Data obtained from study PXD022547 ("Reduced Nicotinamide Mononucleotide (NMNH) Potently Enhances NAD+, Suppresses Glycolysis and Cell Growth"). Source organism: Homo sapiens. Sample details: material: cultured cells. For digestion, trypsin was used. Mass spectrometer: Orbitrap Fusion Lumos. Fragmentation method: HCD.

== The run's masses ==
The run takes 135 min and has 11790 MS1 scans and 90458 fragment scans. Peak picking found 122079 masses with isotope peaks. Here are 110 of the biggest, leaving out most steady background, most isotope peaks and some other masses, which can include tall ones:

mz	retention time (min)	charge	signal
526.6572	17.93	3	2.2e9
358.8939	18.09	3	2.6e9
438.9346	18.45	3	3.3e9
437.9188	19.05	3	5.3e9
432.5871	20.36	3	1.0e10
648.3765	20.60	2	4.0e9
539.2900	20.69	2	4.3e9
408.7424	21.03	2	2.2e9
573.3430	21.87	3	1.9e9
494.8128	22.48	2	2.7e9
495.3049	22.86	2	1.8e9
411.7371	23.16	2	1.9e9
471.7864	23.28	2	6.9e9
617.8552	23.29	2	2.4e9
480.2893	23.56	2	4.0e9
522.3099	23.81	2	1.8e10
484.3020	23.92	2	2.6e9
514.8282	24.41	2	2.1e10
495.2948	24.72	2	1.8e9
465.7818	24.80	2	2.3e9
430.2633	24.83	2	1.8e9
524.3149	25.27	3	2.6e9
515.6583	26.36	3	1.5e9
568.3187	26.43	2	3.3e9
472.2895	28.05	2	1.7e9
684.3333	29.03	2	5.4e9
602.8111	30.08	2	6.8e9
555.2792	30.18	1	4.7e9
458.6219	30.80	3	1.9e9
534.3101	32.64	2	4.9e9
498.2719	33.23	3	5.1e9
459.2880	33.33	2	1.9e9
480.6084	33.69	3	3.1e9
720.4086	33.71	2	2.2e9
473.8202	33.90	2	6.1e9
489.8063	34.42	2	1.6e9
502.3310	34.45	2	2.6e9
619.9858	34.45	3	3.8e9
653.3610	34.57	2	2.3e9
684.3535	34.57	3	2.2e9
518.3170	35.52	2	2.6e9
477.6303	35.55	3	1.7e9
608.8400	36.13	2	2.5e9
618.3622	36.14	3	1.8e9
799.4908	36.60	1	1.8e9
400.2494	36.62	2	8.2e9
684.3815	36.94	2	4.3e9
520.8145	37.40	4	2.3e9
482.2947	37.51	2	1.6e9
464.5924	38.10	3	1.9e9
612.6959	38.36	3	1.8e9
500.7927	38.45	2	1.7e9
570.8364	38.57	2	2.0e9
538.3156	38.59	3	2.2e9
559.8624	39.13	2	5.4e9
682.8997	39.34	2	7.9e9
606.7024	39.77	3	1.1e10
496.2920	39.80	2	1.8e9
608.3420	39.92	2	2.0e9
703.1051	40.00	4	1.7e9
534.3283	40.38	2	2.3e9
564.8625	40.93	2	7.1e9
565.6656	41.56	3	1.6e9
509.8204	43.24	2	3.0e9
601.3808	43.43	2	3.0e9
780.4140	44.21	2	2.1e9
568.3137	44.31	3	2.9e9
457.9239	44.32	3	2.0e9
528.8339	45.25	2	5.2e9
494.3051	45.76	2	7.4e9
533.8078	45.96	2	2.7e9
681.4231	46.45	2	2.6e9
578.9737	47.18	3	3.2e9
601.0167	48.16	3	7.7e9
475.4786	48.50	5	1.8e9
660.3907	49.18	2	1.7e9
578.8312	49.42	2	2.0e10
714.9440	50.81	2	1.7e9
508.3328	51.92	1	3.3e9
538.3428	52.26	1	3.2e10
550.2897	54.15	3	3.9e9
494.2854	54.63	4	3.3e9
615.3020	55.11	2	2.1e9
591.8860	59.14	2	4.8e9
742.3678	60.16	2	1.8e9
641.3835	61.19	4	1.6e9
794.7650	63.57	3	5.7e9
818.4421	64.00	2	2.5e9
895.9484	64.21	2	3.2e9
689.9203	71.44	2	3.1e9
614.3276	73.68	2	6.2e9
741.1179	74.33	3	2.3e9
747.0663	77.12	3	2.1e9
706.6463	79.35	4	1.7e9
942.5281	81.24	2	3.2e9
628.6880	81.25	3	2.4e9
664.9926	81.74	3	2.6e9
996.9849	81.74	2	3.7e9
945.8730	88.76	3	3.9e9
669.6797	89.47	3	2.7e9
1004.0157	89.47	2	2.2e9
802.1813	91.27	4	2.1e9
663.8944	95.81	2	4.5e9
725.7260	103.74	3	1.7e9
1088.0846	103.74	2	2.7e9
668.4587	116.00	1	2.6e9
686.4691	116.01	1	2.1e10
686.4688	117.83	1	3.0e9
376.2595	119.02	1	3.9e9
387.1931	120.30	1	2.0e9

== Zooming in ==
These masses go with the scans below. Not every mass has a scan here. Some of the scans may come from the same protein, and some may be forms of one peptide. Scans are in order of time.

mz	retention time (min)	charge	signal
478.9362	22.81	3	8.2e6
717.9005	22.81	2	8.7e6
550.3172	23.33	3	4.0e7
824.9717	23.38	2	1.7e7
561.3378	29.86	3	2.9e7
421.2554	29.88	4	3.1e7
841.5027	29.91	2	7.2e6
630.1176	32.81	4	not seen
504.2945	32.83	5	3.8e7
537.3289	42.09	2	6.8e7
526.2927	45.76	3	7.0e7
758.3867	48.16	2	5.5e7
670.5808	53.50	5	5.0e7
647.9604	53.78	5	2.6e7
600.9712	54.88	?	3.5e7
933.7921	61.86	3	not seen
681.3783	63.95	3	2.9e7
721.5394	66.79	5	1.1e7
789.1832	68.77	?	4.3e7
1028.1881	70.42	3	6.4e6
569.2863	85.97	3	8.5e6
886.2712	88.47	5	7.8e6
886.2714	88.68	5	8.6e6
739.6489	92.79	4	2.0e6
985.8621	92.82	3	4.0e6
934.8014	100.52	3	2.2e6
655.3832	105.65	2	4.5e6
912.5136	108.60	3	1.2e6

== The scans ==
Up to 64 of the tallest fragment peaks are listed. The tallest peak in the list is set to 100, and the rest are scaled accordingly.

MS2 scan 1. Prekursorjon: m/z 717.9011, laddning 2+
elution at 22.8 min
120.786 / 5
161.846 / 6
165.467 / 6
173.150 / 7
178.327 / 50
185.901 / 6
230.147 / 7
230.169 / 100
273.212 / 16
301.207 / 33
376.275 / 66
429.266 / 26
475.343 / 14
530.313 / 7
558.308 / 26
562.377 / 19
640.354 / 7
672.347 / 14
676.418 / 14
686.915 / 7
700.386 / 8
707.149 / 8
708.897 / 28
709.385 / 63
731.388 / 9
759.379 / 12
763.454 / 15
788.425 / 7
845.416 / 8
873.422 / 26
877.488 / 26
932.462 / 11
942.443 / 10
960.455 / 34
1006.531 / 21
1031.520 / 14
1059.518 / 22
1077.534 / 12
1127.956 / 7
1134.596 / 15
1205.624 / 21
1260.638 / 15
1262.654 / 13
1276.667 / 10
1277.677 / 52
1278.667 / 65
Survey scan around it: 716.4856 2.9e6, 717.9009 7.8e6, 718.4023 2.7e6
Labelled peaks: {"376.275": "y1 +K[TMT6plex]", "475.343": "y2 +V", "562.377": "y3 +S", "676.418": "y4 +N", "763.454": "y5 +S", "877.488": "y6 +N", "1006.531": "y7 +E", "1134.596": "y8 +Q", "301.207": "b1 +[TMT6plex]-A", "429.266": "b2 +Q", "558.308": "b3 +E", "672.347": "b4 +N", "759.379": "b5 +S", "873.422": "b6 +N", "960.455": "b7 +S", "1059.518": "b8 +V", "942.443": "b7-H2O", "273.212": "a1", "530.313": "a3", "731.388": "a5", "932.462": "a7", "708.897": "precursor-H2O(2+)", "709.385": "precursor-NH3(2+)", "230.169": "tag ion"}
Best match: [TMT6plex]-AQENSNSVK[TMT6plex]
Probability: 0.99
From: Activating signal cointegrator 1 (TRIP4, Q15650)

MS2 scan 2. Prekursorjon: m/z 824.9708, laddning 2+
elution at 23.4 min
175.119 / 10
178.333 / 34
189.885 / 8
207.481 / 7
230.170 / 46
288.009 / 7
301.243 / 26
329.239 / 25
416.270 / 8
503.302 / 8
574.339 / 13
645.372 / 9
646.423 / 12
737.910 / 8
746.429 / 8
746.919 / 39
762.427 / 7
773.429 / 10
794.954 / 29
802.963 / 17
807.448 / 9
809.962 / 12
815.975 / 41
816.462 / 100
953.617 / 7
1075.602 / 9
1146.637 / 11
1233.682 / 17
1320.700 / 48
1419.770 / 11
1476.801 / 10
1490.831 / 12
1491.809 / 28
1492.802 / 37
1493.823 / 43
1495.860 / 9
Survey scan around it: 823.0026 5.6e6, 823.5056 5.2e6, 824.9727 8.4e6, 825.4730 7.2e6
Labelled peaks: {"175.119": "y1 +R", "646.423": "y4 +K[TMT6plex]GG", "1075.602": "y8", "1146.637": "y9 +A", "1233.682": "y10 +S", "1320.700": "y11 +S", "329.239": "b1 +[TMT6plex]-V", "416.270": "b2 +S", "503.302": "b3 +S", "574.339": "b4 +A", "645.372": "b5 +A", "773.429": "b6 +Q", "737.910": "b11(2+)", "301.243": "a1", "815.975": "precursor-H2O(2+)", "816.462": "precursor-NH3(2+)", "230.170": "tag ion"}
Best match: [TMT6plex]-VSSAAQTEK[TMT6plex]GGR
Probability: 0.99
From: Glutaryl-CoA dehydrogenase, mitochondrial (GCDH, Q92947)

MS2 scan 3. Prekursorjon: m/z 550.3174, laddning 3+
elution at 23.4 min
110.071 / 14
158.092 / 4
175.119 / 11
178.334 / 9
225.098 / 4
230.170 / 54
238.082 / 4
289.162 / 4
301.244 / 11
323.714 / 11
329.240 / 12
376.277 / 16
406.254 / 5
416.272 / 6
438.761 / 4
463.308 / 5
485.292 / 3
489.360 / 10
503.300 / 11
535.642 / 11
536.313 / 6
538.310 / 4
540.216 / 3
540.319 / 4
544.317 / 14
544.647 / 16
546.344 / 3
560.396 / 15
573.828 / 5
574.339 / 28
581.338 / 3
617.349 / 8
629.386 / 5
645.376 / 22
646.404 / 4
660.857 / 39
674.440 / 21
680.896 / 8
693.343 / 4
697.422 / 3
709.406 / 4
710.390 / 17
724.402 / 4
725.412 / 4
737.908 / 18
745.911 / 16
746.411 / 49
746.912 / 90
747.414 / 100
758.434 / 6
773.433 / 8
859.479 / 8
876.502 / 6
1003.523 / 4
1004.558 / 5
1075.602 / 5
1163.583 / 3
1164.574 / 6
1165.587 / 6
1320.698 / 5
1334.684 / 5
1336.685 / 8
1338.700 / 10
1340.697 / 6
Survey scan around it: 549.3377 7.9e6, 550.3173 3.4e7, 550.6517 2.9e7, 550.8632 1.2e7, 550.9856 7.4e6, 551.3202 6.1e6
The same neutral mass as scan 2, in a different charge state and at about the same time. The peaks in common include scan 2's b3, b4, b5, b6, b11(2+), y1, y8 and y11.
Labelled peaks: {"175.119": "y1 +R", "289.162": "y3 +GG", "323.714": "y4(2+) +K[TMT6plex]", "876.502": "y6 +TE", "438.761": "y6(2+)", "1004.558": "y7 +Q", "1075.602": "y8 +A", "538.310": "y8(2+)", "573.828": "y9(2+) +A", "617.349": "y10(2+) +S", "1320.698": "y11 +S", "660.857": "y11(2+)", "329.240": "b1 +[TMT6plex]-V", "416.272": "b2 +S", "503.300": "b3 +S", "574.339": "b4 +A", "645.376": "b5 +A", "773.433": "b6 +Q", "1003.523": "b8 +TE", "680.896": "b9(2+) +K[TMT6plex]", "709.406": "b10(2+) +G", "737.908": "b11(2+) +G", "158.092": "y1-NH3", "629.386": "y4-NH3", "758.434": "y5-NH3", "859.479": "y6-NH3", "485.292": "b3-H2O", "301.244": "a1", "546.344": "a4", "544.317": "precursor-H2O(3+)", "544.647": "precursor-NH3(3+)", "230.170": "tag ion"}
Best match: [TMT6plex]-VSSAAQTEK[TMT6plex]GGR
Probability: 0.99
From: Glutaryl-CoA dehydrogenase, mitochondrial (GCDH, Q92947)

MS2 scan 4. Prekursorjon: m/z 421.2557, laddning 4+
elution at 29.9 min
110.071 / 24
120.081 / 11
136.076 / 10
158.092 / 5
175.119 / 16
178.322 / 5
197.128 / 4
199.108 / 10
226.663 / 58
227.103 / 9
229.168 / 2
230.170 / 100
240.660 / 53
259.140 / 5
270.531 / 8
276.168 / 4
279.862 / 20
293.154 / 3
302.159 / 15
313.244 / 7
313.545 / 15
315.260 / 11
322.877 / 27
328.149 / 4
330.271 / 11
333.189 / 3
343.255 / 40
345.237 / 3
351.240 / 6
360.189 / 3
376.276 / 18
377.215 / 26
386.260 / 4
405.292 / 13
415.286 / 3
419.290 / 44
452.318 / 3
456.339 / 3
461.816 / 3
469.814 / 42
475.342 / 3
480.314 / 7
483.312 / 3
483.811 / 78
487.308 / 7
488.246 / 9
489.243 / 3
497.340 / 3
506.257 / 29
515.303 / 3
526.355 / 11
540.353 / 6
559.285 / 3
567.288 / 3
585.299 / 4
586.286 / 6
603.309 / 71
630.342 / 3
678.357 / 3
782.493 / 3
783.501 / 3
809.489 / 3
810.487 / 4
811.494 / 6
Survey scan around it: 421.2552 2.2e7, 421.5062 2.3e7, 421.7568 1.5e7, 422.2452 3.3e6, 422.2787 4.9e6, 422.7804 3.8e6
Labelled peaks: {"175.119": "y1 +R", "276.168": "y2 +T", "377.215": "y3 +T", "506.257": "y4 +E", "603.309": "y5 +P", "302.159": "y5(2+)", "343.255": "b1 +[TMT6plex]-L", "480.314": "b2 +H", "240.660": "b2(2+)", "419.290": "b3(2+) +K[TMT6plex]", "279.862": "b3(3+)", "483.811": "b4(2+) +E", "322.877": "b4(3+)", "540.353": "b5(2+) +I", "158.092": "y1-NH3", "259.140": "y2-NH3", "360.189": "y3-NH3", "488.246": "y4-H2O", "585.299": "y5-H2O", "586.286": "y5-NH3", "293.154": "y5-H2O(2+)", "315.260": "a1", "452.318": "a2", "199.108": "PE-CO internal", "227.103": "PE internal", "328.149": "PET internal", "487.308": "K[TMT6plex]E internal", "110.071": "immonium H", "230.170": "tag ion"}
Best match: [TMT6plex]-LHK[TMT6plex]EIPETTR
Probability: 0.99
From: U4/U6 small nuclear ribonucleoprotein Prp4 (PRPF4, O43172)

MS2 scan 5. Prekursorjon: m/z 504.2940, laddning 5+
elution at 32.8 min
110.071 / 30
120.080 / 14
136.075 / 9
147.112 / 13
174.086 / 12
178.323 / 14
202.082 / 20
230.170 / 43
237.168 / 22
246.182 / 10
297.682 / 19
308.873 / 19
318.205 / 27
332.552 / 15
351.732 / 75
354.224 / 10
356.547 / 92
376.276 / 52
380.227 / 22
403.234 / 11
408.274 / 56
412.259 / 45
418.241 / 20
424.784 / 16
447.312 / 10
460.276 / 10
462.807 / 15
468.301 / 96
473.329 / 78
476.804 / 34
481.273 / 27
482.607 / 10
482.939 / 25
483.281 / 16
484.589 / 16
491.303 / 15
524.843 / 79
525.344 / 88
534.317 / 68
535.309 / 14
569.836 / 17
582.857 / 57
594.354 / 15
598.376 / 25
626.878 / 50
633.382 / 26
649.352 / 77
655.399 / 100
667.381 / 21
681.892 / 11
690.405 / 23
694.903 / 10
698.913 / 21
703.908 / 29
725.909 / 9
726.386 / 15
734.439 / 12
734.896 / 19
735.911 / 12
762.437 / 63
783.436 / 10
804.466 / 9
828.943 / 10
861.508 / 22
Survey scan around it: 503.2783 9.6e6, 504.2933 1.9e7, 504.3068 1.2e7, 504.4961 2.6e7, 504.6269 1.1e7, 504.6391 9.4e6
Labelled peaks: {"376.276": "y1 +K[TMT6plex]", "473.329": "y2 +P", "237.168": "y2(2+)", "412.259": "y5(2+) +GRH", "525.344": "y7(2+) +LI", "582.857": "y8(2+) +D", "633.382": "y9(2+) +T", "690.405": "y10(2+) +N", "783.436": "y12(2+) +DA", "351.732": "b2(2+) +[TMT6plex]-K[TMT6plex]D", "408.274": "b3(2+) +L", "476.804": "b4(2+) +H", "318.205": "b4(3+)", "534.317": "b5(2+) +D", "356.547": "b5(3+)", "569.836": "b6(2+) +A", "380.227": "b6(3+)", "418.241": "b7(3+) +N", "734.896": "b9(2+) +TD", "681.892": "y10-NH3(2+)", "726.386": "b9-NH3(2+)", "110.071": "immonium H", "230.170": "tag ion"}
Best match: [TMT6plex]-K[TMT6plex]DLHDANTDLIGRHPK[TMT6plex]
Probability: 0.99
From: Monocarboxylate transporter 1 (SLC16A1, P53985)

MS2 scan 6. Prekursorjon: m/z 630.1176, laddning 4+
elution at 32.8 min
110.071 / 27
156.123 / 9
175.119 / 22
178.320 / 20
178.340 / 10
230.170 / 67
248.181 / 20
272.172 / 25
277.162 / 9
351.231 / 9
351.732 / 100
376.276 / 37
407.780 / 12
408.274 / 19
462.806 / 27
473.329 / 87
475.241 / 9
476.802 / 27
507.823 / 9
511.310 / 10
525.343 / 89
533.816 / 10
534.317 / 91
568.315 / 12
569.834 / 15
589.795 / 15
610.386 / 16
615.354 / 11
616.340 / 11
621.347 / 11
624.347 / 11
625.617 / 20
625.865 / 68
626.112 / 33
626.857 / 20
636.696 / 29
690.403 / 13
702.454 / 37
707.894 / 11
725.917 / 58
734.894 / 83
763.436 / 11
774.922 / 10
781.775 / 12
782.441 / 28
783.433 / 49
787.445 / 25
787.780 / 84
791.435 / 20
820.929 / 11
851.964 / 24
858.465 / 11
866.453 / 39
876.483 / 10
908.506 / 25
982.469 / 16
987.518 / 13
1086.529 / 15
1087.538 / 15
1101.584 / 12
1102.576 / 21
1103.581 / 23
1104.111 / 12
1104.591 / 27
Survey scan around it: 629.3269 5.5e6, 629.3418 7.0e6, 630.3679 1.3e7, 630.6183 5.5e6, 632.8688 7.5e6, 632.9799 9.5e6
Same neutral mass as scan 5, at another charge and at about the same time. The peaks in common include scan 5's b5(2+), b6(2+), b9(2+), y1, y2, y7(2+), y10(2+) and y12(2+).
Labelled peaks: {"376.276": "y1 +K[TMT6plex]", "473.329": "y2 +P", "610.386": "y3 +H", "525.343": "y7(2+)", "690.403": "y10(2+) +NTD", "725.917": "y11(2+) +A", "783.433": "y12(2+) +D", "851.964": "y13(2+) +H", "568.315": "y13(3+)", "908.506": "y14(2+) +L", "702.454": "b2 +[TMT6plex]-K[TMT6plex]D", "351.732": "b2(2+)", "408.274": "b3(2+) +L", "476.802": "b4(2+) +H", "534.317": "b5(2+) +D", "569.834": "b6(2+) +A", "626.857": "b7(2+) +N", "734.894": "b9(2+) +TD", "791.435": "b10(2+) +L", "876.483": "b12(2+) +IG", "636.696": "b13(3+) +R", "774.922": "y12-NH3(2+)", "625.617": "precursor-H2O(4+)", "625.865": "precursor-NH3(4+)", "110.071": "immonium H", "230.170": "tag ion", "626.112": "precursor-NH3(4+) 13C"}
Best match: [TMT6plex]-K[TMT6plex]DLHDANTDLIGRHPK[TMT6plex]
Probability: 0.99
From: Monocarboxylate transporter 1 (SLC16A1, P53985)

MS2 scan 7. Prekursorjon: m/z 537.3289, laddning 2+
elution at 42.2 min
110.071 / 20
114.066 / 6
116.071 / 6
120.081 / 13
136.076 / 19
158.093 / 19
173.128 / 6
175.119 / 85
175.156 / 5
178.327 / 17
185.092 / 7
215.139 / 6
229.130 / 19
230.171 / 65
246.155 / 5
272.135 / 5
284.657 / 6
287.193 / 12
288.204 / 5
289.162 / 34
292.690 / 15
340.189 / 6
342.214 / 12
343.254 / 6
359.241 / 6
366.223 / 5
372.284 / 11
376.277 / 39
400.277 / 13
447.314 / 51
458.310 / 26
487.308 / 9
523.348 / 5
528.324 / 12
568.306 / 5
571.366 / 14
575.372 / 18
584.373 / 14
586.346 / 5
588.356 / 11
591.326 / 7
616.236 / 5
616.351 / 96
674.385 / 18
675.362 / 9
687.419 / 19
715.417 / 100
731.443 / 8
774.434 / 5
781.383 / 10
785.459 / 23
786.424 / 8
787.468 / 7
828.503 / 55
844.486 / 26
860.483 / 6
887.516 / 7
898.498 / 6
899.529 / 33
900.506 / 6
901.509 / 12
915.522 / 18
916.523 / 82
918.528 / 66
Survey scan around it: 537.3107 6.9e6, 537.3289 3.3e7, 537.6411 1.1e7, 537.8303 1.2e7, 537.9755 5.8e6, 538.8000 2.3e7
Labelled peaks: {"175.119": "y1 +R", "246.155": "y2 +A", "359.241": "y3 +L", "458.310": "y4 +V", "674.385": "y6 +SE", "787.468": "y7 +I", "287.193": "b1 +[TMT6plex]-G", "400.277": "b2 +I", "487.308": "b3 +S", "616.351": "b4 +E", "715.417": "b5 +V", "828.503": "b6 +L", "158.093": "y1-NH3", "229.130": "y2-NH3", "342.214": "y3-NH3", "372.284": "a2", "588.356": "a4", "528.324": "precursor-H2O(2+)", "230.171": "tag ion"}
Best match: [TMT6plex]-GISEVLAR
Probability: 0.99
From: Mitofusin-2 (MFN2, O95140)

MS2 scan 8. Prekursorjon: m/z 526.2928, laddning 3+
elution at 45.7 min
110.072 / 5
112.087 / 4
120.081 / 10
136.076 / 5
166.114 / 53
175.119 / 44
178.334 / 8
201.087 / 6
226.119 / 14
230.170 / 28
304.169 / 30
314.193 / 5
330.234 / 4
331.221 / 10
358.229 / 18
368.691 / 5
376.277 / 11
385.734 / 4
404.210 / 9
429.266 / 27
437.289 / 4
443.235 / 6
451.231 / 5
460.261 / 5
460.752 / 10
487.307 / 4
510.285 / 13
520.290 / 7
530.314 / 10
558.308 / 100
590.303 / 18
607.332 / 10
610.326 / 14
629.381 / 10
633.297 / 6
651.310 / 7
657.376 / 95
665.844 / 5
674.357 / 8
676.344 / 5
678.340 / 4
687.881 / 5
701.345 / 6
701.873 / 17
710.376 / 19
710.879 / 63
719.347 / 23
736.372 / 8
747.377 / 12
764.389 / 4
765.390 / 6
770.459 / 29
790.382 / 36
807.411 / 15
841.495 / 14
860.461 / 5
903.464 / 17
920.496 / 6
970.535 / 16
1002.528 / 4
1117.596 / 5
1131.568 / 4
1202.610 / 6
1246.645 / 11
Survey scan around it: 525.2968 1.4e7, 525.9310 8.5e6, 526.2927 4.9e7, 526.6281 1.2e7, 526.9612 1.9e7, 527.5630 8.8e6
Labelled peaks: {"175.119": "y1 +R", "331.221": "y2 +R", "166.114": "y2(2+)", "460.261": "y3 +E", "607.332": "y4 +F", "304.169": "y4(2+)", "736.372": "y5 +E", "368.691": "y5(2+)", "807.411": "y6 +A", "404.210": "y6(2+)", "920.496": "y7 +L", "460.752": "y7(2+)", "510.285": "y8(2+) +V", "610.326": "y10(2+) +AE", "358.229": "b1 +[TMT6plex]-Q", "429.266": "b2 +A", "558.308": "b3 +E", "657.376": "b4 +V", "770.459": "b5 +L", "841.495": "b6 +A", "970.535": "b7 +E", "1246.645": "b9 +FE", "701.873": "b10(2+) +R", "314.193": "y2-NH3", "443.235": "y3-NH3", "590.303": "y4-NH3", "719.347": "y5-NH3", "790.382": "y6-NH3", "903.464": "y7-NH3", "1002.528": "y8-NH3", "1131.568": "y9-NH3", "1202.610": "y10-NH3", "330.234": "a1", "530.314": "a3", "629.381": "a4", "520.290": "precursor-H2O(3+)", "201.087": "AE internal", "112.087": "immonium R-NH3", "120.081": "immonium F", "230.170": "tag ion"}
Best match: [TMT6plex]-QAEVLAEFERR
Probability: 0.99
From: U4/U6 small nuclear ribonucleoprotein Prp4 (PRPF4, O43172)

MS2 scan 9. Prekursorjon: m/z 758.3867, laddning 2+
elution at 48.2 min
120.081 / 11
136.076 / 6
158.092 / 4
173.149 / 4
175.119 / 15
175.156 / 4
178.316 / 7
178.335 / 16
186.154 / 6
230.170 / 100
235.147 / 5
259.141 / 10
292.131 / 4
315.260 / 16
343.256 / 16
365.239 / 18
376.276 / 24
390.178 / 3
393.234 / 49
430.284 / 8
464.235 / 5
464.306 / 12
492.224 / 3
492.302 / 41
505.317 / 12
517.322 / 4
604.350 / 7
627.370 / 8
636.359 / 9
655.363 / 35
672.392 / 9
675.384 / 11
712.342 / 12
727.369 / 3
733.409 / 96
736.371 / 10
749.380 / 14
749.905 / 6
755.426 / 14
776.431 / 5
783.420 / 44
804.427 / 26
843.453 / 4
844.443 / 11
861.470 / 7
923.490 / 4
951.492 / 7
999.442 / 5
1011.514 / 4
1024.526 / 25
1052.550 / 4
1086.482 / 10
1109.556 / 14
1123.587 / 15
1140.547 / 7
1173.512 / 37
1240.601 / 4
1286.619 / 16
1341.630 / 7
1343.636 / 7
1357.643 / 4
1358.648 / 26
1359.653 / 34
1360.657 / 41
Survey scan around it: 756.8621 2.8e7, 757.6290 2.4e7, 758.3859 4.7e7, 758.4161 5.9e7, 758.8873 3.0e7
Labelled peaks: {"175.119": "y1 +R", "464.235": "y4 +GMT", "712.342": "y6 +FT", "999.442": "y9 +SAE", "1086.482": "y10 +S", "1173.512": "y11 +S", "343.256": "b1 +[TMT6plex]-L", "430.284": "b2 +S", "517.322": "b3 +S", "604.350": "b4 +S", "675.384": "b5 +A", "804.427": "b6 +E", "951.492": "b7 +F", "1052.550": "b8 +T", "1109.556": "b9 +G", "1240.601": "b10 +M", "1341.630": "b11 +T", "158.092": "y1-NH3", "259.141": "y2-NH3", "390.178": "y3-NH3", "315.260": "a1", "776.431": "a6", "749.380": "precursor-H2O(2+)", "120.081": "immonium F", "230.170": "tag ion"}
Best match: [TMT6plex]-LSSSAEFTGMTR
Probability: 0.99
From: Leucine--tRNA ligase, mitochondrial (LARS2, Q15031)
Likely interfering peptide: [TMT6plex]-YVYQPMEK[TMT6plex], charge 2, m/z 758.42; its peaks: y1 376.276, b2 492.302, y2 505.317, y3 636.359, b3 655.363, y4 733.409, b4 783.420, y5 861.470, b6 1011.514, y6 1024.526, b7 1140.547

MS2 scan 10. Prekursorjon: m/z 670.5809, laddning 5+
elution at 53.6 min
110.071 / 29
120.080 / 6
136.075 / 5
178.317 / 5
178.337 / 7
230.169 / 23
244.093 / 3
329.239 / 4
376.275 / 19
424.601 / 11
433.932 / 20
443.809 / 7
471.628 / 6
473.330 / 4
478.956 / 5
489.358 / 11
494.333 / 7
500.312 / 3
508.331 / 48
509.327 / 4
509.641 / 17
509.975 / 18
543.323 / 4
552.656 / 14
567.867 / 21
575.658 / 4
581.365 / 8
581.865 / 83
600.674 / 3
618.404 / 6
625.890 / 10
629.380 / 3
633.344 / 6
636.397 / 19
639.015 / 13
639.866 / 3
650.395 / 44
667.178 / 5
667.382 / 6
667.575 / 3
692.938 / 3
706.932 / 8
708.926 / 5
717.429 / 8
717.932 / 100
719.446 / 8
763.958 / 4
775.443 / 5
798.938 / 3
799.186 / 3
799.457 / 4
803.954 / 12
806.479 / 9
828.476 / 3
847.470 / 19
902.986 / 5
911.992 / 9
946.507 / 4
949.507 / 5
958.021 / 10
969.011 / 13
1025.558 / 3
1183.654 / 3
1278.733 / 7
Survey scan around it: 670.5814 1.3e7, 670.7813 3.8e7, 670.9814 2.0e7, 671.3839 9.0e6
Labelled peaks: {"376.275": "y1 +K[TMT6plex]", "489.358": "y2 +I", "618.404": "y3 +E", "719.446": "y4 +T", "806.479": "y5 +S", "625.890": "y7(2+) +SK[TMT6plex]", "717.932": "y9(2+) +PS", "478.956": "y9(3+)", "775.443": "y10(2+) +D", "803.954": "y11(2+) +G", "847.470": "y12(2+) +S", "911.992": "y13(2+) +E", "969.011": "y14(2+) +N", "1025.558": "y15(2+) +L", "329.239": "b1 +[TMT6plex]-V", "443.809": "b4(2+) +LSK[TMT6plex]", "508.331": "b5(2+) +E", "581.865": "b6(2+) +F", "650.395": "b7(2+) +H", "433.932": "b7(3+)", "706.932": "b8(2+) +L", "471.628": "b8(3+)", "763.958": "b9(2+) +N", "509.641": "b9(3+)", "828.476": "b10(2+) +E", "552.656": "b10(3+)", "600.674": "b12(3+) +SG", "958.021": "b13(2+) +D", "639.015": "b13(3+)", "708.926": "y9-H2O(2+)", "902.986": "y13-H2O(2+)", "949.507": "b13-NH3(2+)", "667.178": "precursor-NH3(5+)", "244.093": "NE internal", "629.380": "PSSK[TMT6plex] internal", "110.071": "immonium H", "120.080": "immonium F", "230.169": "tag ion", "509.975": "b9(3+) 13C", "667.382": "precursor-NH3(5+) 13C"}
Best match: [TMT6plex]-VLSK[TMT6plex]EFHLNESGDPSSK[TMT6plex]STEIK[TMT6plex]
Probability: 0.99
From: Protein SET (SET, Q01105)

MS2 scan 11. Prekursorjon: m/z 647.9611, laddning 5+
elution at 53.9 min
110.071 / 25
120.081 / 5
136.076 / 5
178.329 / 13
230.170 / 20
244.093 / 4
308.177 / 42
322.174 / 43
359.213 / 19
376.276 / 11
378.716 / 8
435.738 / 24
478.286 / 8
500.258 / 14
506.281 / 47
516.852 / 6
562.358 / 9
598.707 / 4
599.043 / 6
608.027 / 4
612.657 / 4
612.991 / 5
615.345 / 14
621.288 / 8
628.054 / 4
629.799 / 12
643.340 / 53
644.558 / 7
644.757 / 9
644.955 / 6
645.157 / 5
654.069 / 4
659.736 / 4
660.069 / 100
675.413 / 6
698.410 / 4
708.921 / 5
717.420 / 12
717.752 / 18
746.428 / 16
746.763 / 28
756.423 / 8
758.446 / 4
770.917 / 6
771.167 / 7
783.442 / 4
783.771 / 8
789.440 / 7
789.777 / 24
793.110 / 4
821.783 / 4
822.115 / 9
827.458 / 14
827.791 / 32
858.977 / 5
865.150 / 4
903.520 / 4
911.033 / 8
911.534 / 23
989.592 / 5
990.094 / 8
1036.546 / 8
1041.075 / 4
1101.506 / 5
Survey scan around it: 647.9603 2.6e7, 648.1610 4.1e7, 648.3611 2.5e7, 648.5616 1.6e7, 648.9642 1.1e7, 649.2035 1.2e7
Labelled peaks: {"376.276": "y1 +K[TMT6plex]", "562.358": "y2 +W", "516.852": "y4(2+) +IK[TMT6plex]", "675.413": "y7(2+) +STE", "598.707": "y9(3+) +SK[TMT6plex]", "989.592": "y11(2+) +PS", "660.069": "y11(3+)", "698.410": "y12(3+) +D", "717.420": "y13(3+) +G", "746.428": "y14(3+) +S", "789.440": "y15(3+) +E", "827.458": "y16(3+) +N", "865.150": "y17(3+) +L", "359.213": "b1 +[TMT6plex]-E", "506.281": "b2 +F", "643.340": "b3 +H", "322.174": "b3(2+)", "756.423": "b4 +L", "378.716": "b4(2+)", "435.738": "b5(2+) +N", "500.258": "b6(2+) +E", "629.799": "b9(2+) +SGD", "621.288": "b9-NH3(2+)", "478.286": "a2", "615.345": "a3", "644.558": "precursor-NH3(5+)", "244.093": "NE internal", "110.071": "immonium H", "120.081": "immonium F", "230.170": "tag ion", "599.043": "y9(3+) 13C", "644.757": "precursor-NH3(5+) 13C", "644.955": "precursor-NH3(5+) 13C2", "645.157": "precursor-NH3(5+) 13C3", "717.752": "y13(3+) 13C", "746.763": "y14(3+) 13C", "827.791": "y16(3+) 13C", "990.094": "y11(2+) 13C"}
Best match: [TMT6plex]-EFHLNESGDPSSK[TMT6plex]STEIK[TMT6plex]WK[TMT6plex]
Probability: 0.99
From: Protein SET (SET, Q01105)

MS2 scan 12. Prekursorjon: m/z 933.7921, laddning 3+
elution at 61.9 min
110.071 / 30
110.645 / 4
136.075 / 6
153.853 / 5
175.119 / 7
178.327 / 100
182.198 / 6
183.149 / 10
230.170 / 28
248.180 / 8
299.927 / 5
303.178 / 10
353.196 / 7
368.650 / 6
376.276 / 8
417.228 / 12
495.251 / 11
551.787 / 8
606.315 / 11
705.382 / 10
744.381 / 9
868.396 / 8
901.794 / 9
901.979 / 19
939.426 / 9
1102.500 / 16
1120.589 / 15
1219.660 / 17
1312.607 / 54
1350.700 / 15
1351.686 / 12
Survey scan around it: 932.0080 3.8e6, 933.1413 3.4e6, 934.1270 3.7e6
Labelled peaks: {"175.119": "y1 +R", "303.178": "y2 +Q", "939.426": "y8", "1312.607": "y11 +PIY", "606.315": "b4", "705.382": "b5 +V", "1120.589": "b9", "1219.660": "b10 +V", "1350.700": "b11 +M", "744.381": "b12(2+) +H", "110.071": "immonium H", "136.075": "immonium Y", "230.170": "tag ion"}
Best match: [TMT6plex]-SAMSVQSSLVMHPIYAYGSEEQR
Probability: 0.99
From: Glutaryl-CoA dehydrogenase, mitochondrial (GCDH, Q92947)

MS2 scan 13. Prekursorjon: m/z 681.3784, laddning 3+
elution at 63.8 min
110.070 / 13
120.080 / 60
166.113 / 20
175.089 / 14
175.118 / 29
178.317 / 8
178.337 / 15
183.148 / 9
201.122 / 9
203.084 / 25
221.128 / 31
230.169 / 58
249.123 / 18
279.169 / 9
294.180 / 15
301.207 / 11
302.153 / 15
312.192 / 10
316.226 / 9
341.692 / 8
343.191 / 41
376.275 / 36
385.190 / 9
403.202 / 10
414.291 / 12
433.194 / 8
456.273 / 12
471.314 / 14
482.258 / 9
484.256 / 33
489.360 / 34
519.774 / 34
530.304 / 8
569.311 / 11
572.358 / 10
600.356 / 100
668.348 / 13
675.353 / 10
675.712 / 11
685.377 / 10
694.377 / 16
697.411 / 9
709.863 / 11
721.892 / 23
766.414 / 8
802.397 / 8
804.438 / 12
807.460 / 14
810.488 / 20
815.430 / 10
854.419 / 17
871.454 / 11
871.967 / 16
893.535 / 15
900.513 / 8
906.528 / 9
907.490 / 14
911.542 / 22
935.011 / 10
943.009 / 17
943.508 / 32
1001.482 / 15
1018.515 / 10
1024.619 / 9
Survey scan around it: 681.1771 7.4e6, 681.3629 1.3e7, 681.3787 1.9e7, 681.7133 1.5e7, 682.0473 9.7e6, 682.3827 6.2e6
Labelled peaks: {"175.118": "y1 +R", "166.113": "y2(2+) +R", "685.377": "y6", "343.191": "y6(2+)", "871.454": "y8 +GE", "1018.515": "y9 +F", "721.892": "y13(2+)", "301.207": "b1 +[TMT6plex]-A", "414.291": "b2 +L", "471.314": "b3 +G", "600.356": "b4 +E", "697.411": "b5 +P", "810.488": "b6 +I", "911.542": "b7 +T", "1024.619": "b8 +L", "668.348": "y6-NH3", "854.419": "y8-NH3", "1001.482": "y9-NH3", "893.535": "b7-H2O", "572.358": "a4", "675.712": "precursor-NH3(3+)", "294.180": "PIT-H2O internal", "312.192": "PIT internal", "120.080": "immonium F", "230.169": "tag ion"}
Best match: [TMT6plex]-ALGEPITLFGEGPAERR
Probability: 0.99
From: U4/U6 small nuclear ribonucleoprotein Prp4 (PRPF4, O43172)

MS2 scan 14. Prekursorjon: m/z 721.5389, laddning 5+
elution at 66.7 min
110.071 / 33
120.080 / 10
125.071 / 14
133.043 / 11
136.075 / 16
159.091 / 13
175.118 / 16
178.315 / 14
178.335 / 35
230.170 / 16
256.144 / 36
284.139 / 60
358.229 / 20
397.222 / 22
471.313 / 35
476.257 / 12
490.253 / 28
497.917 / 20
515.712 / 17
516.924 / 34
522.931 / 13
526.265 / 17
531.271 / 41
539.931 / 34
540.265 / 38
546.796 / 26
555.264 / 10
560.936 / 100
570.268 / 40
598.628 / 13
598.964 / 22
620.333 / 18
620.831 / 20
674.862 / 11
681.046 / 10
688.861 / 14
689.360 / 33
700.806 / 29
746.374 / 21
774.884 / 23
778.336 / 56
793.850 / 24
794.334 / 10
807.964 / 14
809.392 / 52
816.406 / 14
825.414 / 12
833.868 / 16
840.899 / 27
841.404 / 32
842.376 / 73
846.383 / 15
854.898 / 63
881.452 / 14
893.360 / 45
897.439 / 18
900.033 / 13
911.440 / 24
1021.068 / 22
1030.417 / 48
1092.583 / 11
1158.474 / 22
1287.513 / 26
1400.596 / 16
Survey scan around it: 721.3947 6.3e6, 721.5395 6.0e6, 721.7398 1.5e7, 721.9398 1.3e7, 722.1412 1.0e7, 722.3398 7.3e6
Labelled peaks: {"175.118": "y1 +R", "531.271": "y4 +PVC[Carbamidomethyl]", "778.336": "y6 +SC[Carbamidomethyl]", "893.360": "y7 +D", "1030.417": "y8 +H", "515.712": "y8(2+)", "1158.474": "y9 +Q", "1287.513": "y10 +E", "1400.596": "y11 +L", "700.806": "y11(2+)", "793.850": "y12(2+) +W", "842.376": "y13(2+) +P", "358.229": "b1 +[TMT6plex]-Q", "471.313": "b2 +L", "490.253": "b6(2+)", "1092.583": "b7 +L", "546.796": "b7(2+)", "620.333": "b8(2+) +F", "688.861": "b9(2+) +H", "746.374": "b10(2+) +D", "497.917": "b10(3+)", "774.884": "b11(2+) +G", "516.924": "b11(3+)", "854.898": "b12(2+) +C[Carbamidomethyl]", "570.268": "b12(3+)", "911.440": "b13(2+) +I", "825.414": "b5-NH3", "846.383": "b12-NH3(2+)", "256.144": "PW-CO internal", "284.139": "PW internal", "397.222": "PWL internal", "526.265": "PWLE internal", "110.071": "immonium H", "120.080": "immonium F", "133.043": "immonium C(cam)", "159.091": "immonium W", "230.170": "tag ion", "620.831": "b8(2+) 13C"}
Best match: [TMT6plex]-QLPC[Carbamidomethyl]NHLFHDGC[Carbamidomethyl]IVPWLEQHDSC[Carbamidomethyl]PVC[Carbamidomethyl]R
Probability: 0.99
From: E3 ubiquitin-protein ligase RNF126 (RNF126, Q9BV68)

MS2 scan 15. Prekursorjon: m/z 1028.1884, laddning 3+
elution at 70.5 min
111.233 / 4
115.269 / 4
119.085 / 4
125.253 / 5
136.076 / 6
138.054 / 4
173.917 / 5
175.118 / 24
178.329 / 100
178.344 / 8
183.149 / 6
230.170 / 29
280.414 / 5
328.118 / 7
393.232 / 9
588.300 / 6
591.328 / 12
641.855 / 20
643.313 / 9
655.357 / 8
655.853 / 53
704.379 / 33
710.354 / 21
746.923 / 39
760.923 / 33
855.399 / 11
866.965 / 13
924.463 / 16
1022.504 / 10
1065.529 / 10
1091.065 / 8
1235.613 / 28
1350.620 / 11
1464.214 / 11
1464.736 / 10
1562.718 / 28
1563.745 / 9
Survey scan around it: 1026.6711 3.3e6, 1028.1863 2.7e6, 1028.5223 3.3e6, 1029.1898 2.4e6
Labelled peaks: {"175.118": "y1 +R", "588.300": "y5", "1065.529": "y8 +YWQ", "1235.613": "y10 +GI", "1350.620": "y11 +D", "1562.718": "y13 +PD", "393.232": "b1 +[TMT6plex]-Y", "710.354": "b4 +TTD", "591.328": "b6(2+) +NK[TMT6plex]", "655.853": "b7(2+) +E", "704.379": "b8(2+) +P", "760.923": "b9(2+) +I", "866.965": "b11(2+) +PD", "924.463": "b12(2+) +D", "1091.065": "b15(2+) +GIY", "1022.504": "precursor-NH3(3+)", "136.076": "immonium Y", "230.170": "tag ion"}
Best match: [TMT6plex]-YTTDNK[TMT6plex]EPIPDDGIYWQANLDR
Probability: 0.99
From: DNA-directed RNA polymerase III subunit RPC3 (POLR3C, Q9BUI4)

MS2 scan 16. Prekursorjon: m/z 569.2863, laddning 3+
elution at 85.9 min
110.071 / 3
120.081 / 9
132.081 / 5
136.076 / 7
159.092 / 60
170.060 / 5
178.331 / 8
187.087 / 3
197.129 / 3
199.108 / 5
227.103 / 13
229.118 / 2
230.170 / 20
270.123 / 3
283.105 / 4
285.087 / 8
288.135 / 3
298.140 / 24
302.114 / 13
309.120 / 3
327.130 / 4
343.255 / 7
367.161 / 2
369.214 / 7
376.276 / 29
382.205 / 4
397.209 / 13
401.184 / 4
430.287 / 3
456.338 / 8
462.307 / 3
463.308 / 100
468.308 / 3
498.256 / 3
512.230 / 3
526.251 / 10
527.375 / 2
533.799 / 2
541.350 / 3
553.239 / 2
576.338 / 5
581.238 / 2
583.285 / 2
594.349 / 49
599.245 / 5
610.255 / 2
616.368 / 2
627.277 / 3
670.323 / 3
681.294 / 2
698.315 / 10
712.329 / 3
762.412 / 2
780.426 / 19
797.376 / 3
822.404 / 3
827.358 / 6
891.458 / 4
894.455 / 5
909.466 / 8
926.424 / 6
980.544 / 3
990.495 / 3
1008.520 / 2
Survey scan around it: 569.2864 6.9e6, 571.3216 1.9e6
Labelled peaks: {"376.276": "y1 +K[TMT6plex]", "463.308": "y2 +S", "594.349": "y3 +M", "780.426": "y4 +W", "909.466": "y5 +E", "302.114": "b2 +WD", "401.184": "b3 +V", "627.277": "b5 +PE", "698.315": "b6 +A", "797.376": "b7 +V", "926.424": "b8 +E", "576.338": "y3-H2O", "762.412": "y4-H2O", "382.205": "y4-NH3(2+)", "891.458": "y5-H2O", "670.323": "a6", "197.129": "VP internal", "199.108": "PE-CO internal", "227.103": "PE internal", "229.118": "VE internal", "298.140": "PEA internal", "397.209": "VPEA internal", "526.251": "PEAVE internal", "712.329": "PEAVEW internal", "159.092": "immonium W", "230.170": "tag ion"}
Best match: WDVPEAVEWMSK[TMT6plex]
Probability: 0.99
From: Mitochondrial enolase superfamily member 1 (ENOSF1, Q7L5Y1)

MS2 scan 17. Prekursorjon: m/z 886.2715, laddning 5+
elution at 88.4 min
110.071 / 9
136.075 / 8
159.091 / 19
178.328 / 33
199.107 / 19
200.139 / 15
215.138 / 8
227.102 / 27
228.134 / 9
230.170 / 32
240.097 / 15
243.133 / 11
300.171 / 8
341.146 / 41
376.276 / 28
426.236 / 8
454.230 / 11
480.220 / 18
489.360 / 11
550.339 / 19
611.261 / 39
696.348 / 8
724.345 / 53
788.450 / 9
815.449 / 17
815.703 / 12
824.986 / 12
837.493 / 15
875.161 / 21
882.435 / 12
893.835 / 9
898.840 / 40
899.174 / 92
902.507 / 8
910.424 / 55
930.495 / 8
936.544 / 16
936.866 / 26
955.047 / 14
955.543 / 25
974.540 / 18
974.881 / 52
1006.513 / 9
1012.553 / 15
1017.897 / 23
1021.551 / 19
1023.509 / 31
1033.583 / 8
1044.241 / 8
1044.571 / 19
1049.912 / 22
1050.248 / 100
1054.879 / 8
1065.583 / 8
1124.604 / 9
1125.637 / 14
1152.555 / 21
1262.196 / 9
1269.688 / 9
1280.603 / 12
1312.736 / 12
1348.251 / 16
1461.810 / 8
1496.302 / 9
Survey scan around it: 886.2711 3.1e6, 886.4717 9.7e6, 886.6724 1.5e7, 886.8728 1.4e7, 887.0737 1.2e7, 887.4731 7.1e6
Labelled peaks: {"376.276": "y1 +K[TMT6plex]", "489.360": "y2 +L", "824.986": "y10(2+)", "955.047": "y12(2+) +PY", "875.161": "y18(3+)", "898.840": "y19(3+) +A", "1049.912": "y23(3+)", "228.134": "b2 +NI", "480.220": "b4 +DH", "611.261": "b5 +M", "724.345": "b6 +L", "910.424": "b7 +W", "1023.509": "b8 +L", "1152.555": "b9 +E", "1280.603": "b10 +Q", "200.139": "a2", "696.348": "a6", "882.435": "a7", "341.146": "PEN internal", "454.230": "PENI internal", "110.071": "immonium H", "136.075": "immonium Y", "159.091": "immonium W", "230.170": "tag ion", "899.174": "y19(3+) 13C", "955.543": "y12(2+) 13C"}
Best match: NIDHMLWLEQPENIATC[Carbamidomethyl]IALRPYPK[TMT6plex]EEVGQYLK[TMT6plex]
Probability: 0.99
From: Putative peptidyl-tRNA hydrolase PTRHD1 (PTRHD1, Q6GMV3)

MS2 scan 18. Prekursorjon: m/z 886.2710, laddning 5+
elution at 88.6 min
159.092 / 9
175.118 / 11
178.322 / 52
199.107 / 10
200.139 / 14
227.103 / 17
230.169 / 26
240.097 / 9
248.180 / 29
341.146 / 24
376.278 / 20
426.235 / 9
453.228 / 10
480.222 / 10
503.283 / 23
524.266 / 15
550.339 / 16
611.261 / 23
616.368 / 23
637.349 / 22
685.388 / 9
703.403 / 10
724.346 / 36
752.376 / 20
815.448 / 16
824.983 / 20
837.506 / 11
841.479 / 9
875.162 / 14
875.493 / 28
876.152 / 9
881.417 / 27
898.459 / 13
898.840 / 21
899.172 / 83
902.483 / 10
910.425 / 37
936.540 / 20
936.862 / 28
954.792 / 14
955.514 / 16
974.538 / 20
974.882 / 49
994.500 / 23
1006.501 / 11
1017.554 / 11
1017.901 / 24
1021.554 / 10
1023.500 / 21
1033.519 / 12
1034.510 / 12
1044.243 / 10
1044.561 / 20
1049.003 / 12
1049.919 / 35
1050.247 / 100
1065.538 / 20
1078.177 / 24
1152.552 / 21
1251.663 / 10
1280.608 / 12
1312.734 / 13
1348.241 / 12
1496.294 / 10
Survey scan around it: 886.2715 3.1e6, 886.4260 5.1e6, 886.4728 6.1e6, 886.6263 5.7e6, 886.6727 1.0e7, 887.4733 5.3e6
Same precursor as scan 17 and at about the same time. Shared peaks include scan 17's b8, b9, b10, y1, y10(2+), y18(3+), y19(3+) and y23(3+).
Labelled peaks: {"376.278": "y1 +K[TMT6plex]", "837.506": "y5", "824.983": "y10(2+)", "841.479": "y17(3+)", "875.162": "y18(3+) +T", "898.840": "y19(3+) +A", "936.540": "y20(3+) +I", "974.538": "y21(3+) +N", "1017.554": "y22(3+) +E", "1049.919": "y23(3+) +P", "480.222": "b4", "611.261": "b5 +M", "724.346": "b6 +L", "910.425": "b7 +W", "1023.500": "b8 +L", "1152.552": "b9 +E", "1280.608": "b10 +Q", "200.139": "a2", "341.146": "PEN internal", "159.092": "immonium W", "230.169": "tag ion", "875.493": "y18(3+) 13C", "1050.247": "y23(3+) 13C"}
Best match: NIDHMLWLEQPENIATC[Carbamidomethyl]IALRPYPK[TMT6plex]EEVGQYLK[TMT6plex]
Probability: 0.99
From: Putative peptidyl-tRNA hydrolase PTRHD1 (PTRHD1, Q6GMV3)

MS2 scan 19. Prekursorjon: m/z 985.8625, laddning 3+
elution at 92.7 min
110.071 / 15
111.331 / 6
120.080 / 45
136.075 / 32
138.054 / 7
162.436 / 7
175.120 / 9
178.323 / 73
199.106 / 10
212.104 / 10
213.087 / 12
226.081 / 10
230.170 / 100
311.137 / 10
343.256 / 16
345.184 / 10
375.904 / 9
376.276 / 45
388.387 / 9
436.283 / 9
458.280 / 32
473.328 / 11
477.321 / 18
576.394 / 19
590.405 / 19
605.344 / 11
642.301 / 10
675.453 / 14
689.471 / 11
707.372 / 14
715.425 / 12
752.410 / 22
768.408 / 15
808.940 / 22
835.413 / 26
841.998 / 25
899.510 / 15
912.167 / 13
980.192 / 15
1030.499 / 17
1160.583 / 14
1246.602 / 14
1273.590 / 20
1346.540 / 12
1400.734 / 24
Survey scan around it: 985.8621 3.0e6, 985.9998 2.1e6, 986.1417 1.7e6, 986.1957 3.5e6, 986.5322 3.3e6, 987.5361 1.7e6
Labelled peaks: {"376.276": "y1 +K[TMT6plex]", "576.394": "y3 +LS", "675.453": "y4 +V", "841.998": "y10(2+)", "343.256": "b1 +[TMT6plex]-I", "458.280": "b2 +D", "605.344": "b3 +F", "768.408": "b4 +Y", "1030.499": "b6 +FD", "1273.590": "b8 +EN", "980.192": "precursor-NH3(3+)", "120.080": "immonium F", "136.075": "immonium Y", "230.170": "tag ion"}
Best match: [TMT6plex]-IDFYFDENPYFENK[TMT6plex]VLSK[TMT6plex]
Probability: 0.99
From: Protein SET (SET, Q01105)

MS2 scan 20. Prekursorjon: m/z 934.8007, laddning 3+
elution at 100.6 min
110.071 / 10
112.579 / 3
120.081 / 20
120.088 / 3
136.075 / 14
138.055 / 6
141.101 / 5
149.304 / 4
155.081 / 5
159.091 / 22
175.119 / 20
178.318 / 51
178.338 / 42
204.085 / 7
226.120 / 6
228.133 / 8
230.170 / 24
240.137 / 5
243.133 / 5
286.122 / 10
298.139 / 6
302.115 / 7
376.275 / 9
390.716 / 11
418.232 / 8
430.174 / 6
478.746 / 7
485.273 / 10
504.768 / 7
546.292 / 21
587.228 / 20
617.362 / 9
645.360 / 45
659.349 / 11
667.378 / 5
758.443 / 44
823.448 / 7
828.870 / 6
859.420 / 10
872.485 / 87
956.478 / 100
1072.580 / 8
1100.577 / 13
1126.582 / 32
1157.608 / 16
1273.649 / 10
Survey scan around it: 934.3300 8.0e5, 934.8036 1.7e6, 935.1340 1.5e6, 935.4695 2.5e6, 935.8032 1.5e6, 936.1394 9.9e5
Labelled peaks: {"175.119": "y1 +R", "659.349": "y6", "859.420": "y8 +AE", "956.478": "y9 +P", "478.746": "y9(2+)", "1126.582": "y11 +GL", "1273.649": "y12 +F", "418.232": "b2 +[TMT6plex]-GM", "546.292": "b3 +Q", "645.360": "b4 +V", "758.443": "b5 +I", "872.485": "b6 +N", "1100.577": "b8 +PM", "1157.608": "b9 +G", "617.362": "a4", "1072.580": "a8", "228.133": "QV internal", "286.122": "PMG internal", "298.139": "PAE internal", "302.115": "WD internal", "430.174": "GWDA internal", "587.228": "PMGWD internal", "120.081": "immonium F", "159.091": "immonium W", "230.170": "tag ion"}
Best match: [TMT6plex]-GMQVINPMGWDAFGLPAENAAVER
Probability: 0.99
From: Leucine--tRNA ligase, mitochondrial (LARS2, Q15031)

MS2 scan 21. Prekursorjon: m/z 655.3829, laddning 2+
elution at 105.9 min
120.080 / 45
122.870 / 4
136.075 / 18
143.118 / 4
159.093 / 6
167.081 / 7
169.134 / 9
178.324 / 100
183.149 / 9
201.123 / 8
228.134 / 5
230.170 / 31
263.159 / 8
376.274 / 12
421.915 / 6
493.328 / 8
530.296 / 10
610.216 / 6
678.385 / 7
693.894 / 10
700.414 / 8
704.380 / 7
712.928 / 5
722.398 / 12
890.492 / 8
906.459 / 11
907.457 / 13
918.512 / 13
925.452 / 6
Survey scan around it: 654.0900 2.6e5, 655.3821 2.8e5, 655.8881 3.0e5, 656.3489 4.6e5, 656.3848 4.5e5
Labelled peaks: no ion series assigned
Best match: unknown

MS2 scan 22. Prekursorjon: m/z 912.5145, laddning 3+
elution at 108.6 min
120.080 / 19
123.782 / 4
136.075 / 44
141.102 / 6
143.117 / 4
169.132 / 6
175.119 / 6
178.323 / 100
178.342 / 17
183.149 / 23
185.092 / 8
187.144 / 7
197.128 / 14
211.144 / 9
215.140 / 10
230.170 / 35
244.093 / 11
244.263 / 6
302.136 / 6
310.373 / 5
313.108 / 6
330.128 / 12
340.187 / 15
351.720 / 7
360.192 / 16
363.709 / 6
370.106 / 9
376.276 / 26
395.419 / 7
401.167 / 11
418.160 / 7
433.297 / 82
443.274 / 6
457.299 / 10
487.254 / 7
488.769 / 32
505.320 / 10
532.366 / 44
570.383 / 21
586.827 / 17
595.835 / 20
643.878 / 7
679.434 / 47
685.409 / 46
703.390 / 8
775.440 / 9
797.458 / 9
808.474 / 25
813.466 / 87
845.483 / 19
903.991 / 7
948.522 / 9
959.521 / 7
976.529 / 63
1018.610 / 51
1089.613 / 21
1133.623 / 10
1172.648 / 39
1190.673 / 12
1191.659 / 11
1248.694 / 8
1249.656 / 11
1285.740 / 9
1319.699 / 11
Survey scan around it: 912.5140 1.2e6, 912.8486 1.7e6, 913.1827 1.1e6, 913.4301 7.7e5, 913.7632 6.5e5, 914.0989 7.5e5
Labelled peaks: {"376.276": "y1 +K[TMT6plex]", "433.297": "y2 +G", "532.366": "y3 +V", "679.434": "y4 +F", "808.474": "y5 +E", "1018.610": "y7 +PL", "1319.699": "y10 +ADD", "457.299": "b2 +[TMT6plex]-QV", "570.383": "b3 +L", "685.409": "b4 +D", "813.466": "b5 +Q", "976.529": "b6 +Y", "1089.613": "b7 +L", "1172.648": "b8-H2O", "1285.740": "b9-H2O", "183.149": "PL-CO internal", "187.144": "LT-CO internal", "197.128": "LT-H2O internal", "211.144": "PL internal", "215.140": "LT internal", "244.093": "DQ internal", "340.187": "PLE internal", "487.254": "PLEF internal", "120.080": "immonium F", "136.075": "immonium Y", "230.170": "tag ion"}
Best match: [TMT6plex]-QVLDQYLTLLADDPLEFVGK[TMT6plex]
Probability: 0.99
From: DNA-directed RNA polymerase III subunit RPC3 (POLR3C, Q9BUI4)

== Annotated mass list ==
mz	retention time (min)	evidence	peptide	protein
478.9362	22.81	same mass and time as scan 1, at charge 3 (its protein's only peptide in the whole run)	[TMT6plex]-AQENSNSVK[TMT6plex]	TRIP4 (rests on one peptide)
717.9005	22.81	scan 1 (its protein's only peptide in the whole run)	[TMT6plex]-AQENSNSVK[TMT6plex]	TRIP4 (rests on one peptide)
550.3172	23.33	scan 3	[TMT6plex]-VSSAAQTEK[TMT6plex]GGR	GCDH
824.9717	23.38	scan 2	[TMT6plex]-VSSAAQTEK[TMT6plex]GGR	GCDH
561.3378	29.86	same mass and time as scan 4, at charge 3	[TMT6plex]-LHK[TMT6plex]EIPETTR	PRPF4
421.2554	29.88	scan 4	[TMT6plex]-LHK[TMT6plex]EIPETTR	PRPF4
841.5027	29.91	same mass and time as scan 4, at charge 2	[TMT6plex]-LHK[TMT6plex]EIPETTR	PRPF4
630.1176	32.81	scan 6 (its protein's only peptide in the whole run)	[TMT6plex]-K[TMT6plex]DLHDANTDLIGRHPK[TMT6plex]	SLC16A1 (rests on one peptide)
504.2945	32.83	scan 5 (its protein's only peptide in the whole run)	[TMT6plex]-K[TMT6plex]DLHDANTDLIGRHPK[TMT6plex]	SLC16A1 (rests on one peptide)
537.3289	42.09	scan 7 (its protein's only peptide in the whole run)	[TMT6plex]-GISEVLAR	MFN2 (rests on one peptide)
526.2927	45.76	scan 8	[TMT6plex]-QAEVLAEFERR	PRPF4
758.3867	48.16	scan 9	[TMT6plex]-LSSSAEFTGMTR	LARS2
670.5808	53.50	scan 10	[TMT6plex]-VLSK[TMT6plex]EFHLNESGDPSSK[TMT6plex]STEIK[TMT6plex]	SET
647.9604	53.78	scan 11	[TMT6plex]-EFHLNESGDPSSK[TMT6plex]STEIK[TMT6plex]WK[TMT6plex]	SET
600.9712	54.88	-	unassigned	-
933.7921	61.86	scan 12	[TMT6plex]-SAMSVQSSLVMHPIYAYGSEEQR	GCDH
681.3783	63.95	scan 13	[TMT6plex]-ALGEPITLFGEGPAERR	PRPF4
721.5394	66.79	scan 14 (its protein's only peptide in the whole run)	[TMT6plex]-QLPC[Carbamidomethyl]NHLFHDGC[Carbamidomethyl]IVPWLEQHDSC[Carbamidomethyl]PVC[Carbamidomethyl]R	RNF126 (rests on one peptide)
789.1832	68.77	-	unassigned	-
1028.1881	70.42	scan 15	[TMT6plex]-YTTDNK[TMT6plex]EPIPDDGIYWQANLDR	POLR3C
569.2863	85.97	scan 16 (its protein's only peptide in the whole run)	WDVPEAVEWMSK[TMT6plex]	ENOSF1 (rests on one peptide)
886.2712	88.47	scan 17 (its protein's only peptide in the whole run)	NIDHMLWLEQPENIATC[Carbamidomethyl]IALRPYPK[TMT6plex]EEVGQYLK[TMT6plex]	PTRHD1 (rests on one peptide)
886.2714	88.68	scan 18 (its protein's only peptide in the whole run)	NIDHMLWLEQPENIATC[Carbamidomethyl]IALRPYPK[TMT6plex]EEVGQYLK[TMT6plex]	PTRHD1 (rests on one peptide)
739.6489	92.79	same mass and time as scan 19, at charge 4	[TMT6plex]-IDFYFDENPYFENK[TMT6plex]VLSK[TMT6plex]	SET
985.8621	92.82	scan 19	[TMT6plex]-IDFYFDENPYFENK[TMT6plex]VLSK[TMT6plex]	SET
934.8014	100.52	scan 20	[TMT6plex]-GMQVINPMGWDAFGLPAENAAVER	LARS2
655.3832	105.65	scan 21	unassigned	-
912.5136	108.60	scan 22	[TMT6plex]-QVLDQYLTLLADDPLEFVGK[TMT6plex]	POLR3C

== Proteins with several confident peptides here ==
- Scans 2, 3 and 12: 2 peptides of Glutaryl-CoA dehydrogenase, mitochondrial (GCDH, Q92947). These scans cover residues 24-35 and 139-161 of its 438 residues.
- Scans 4, 8 and 13: 3 peptides of U4/U6 small nuclear ribonucleoprotein Prp4 (PRPF4, O43172). These scans cover residues 83-93, 114-130 and 198-207 of its 522 residues.
- Scans 9 and 20: 2 peptides of Leucine--tRNA ligase, mitochondrial (LARS2, Q15031). These scans cover residues 119-142 and 408-419 of its 903 residues.
- Scans 10, 11 and 19: 3 peptides of Protein SET (SET, Q01105). These scans cover residues 137-174 of its 290 residues.
- Scans 15 and 22: 2 peptides of DNA-directed RNA polymerase III subunit RPC3 (POLR3C, Q9BUI4). These scans cover residues 220-241 and 306-325 of its 534 residues.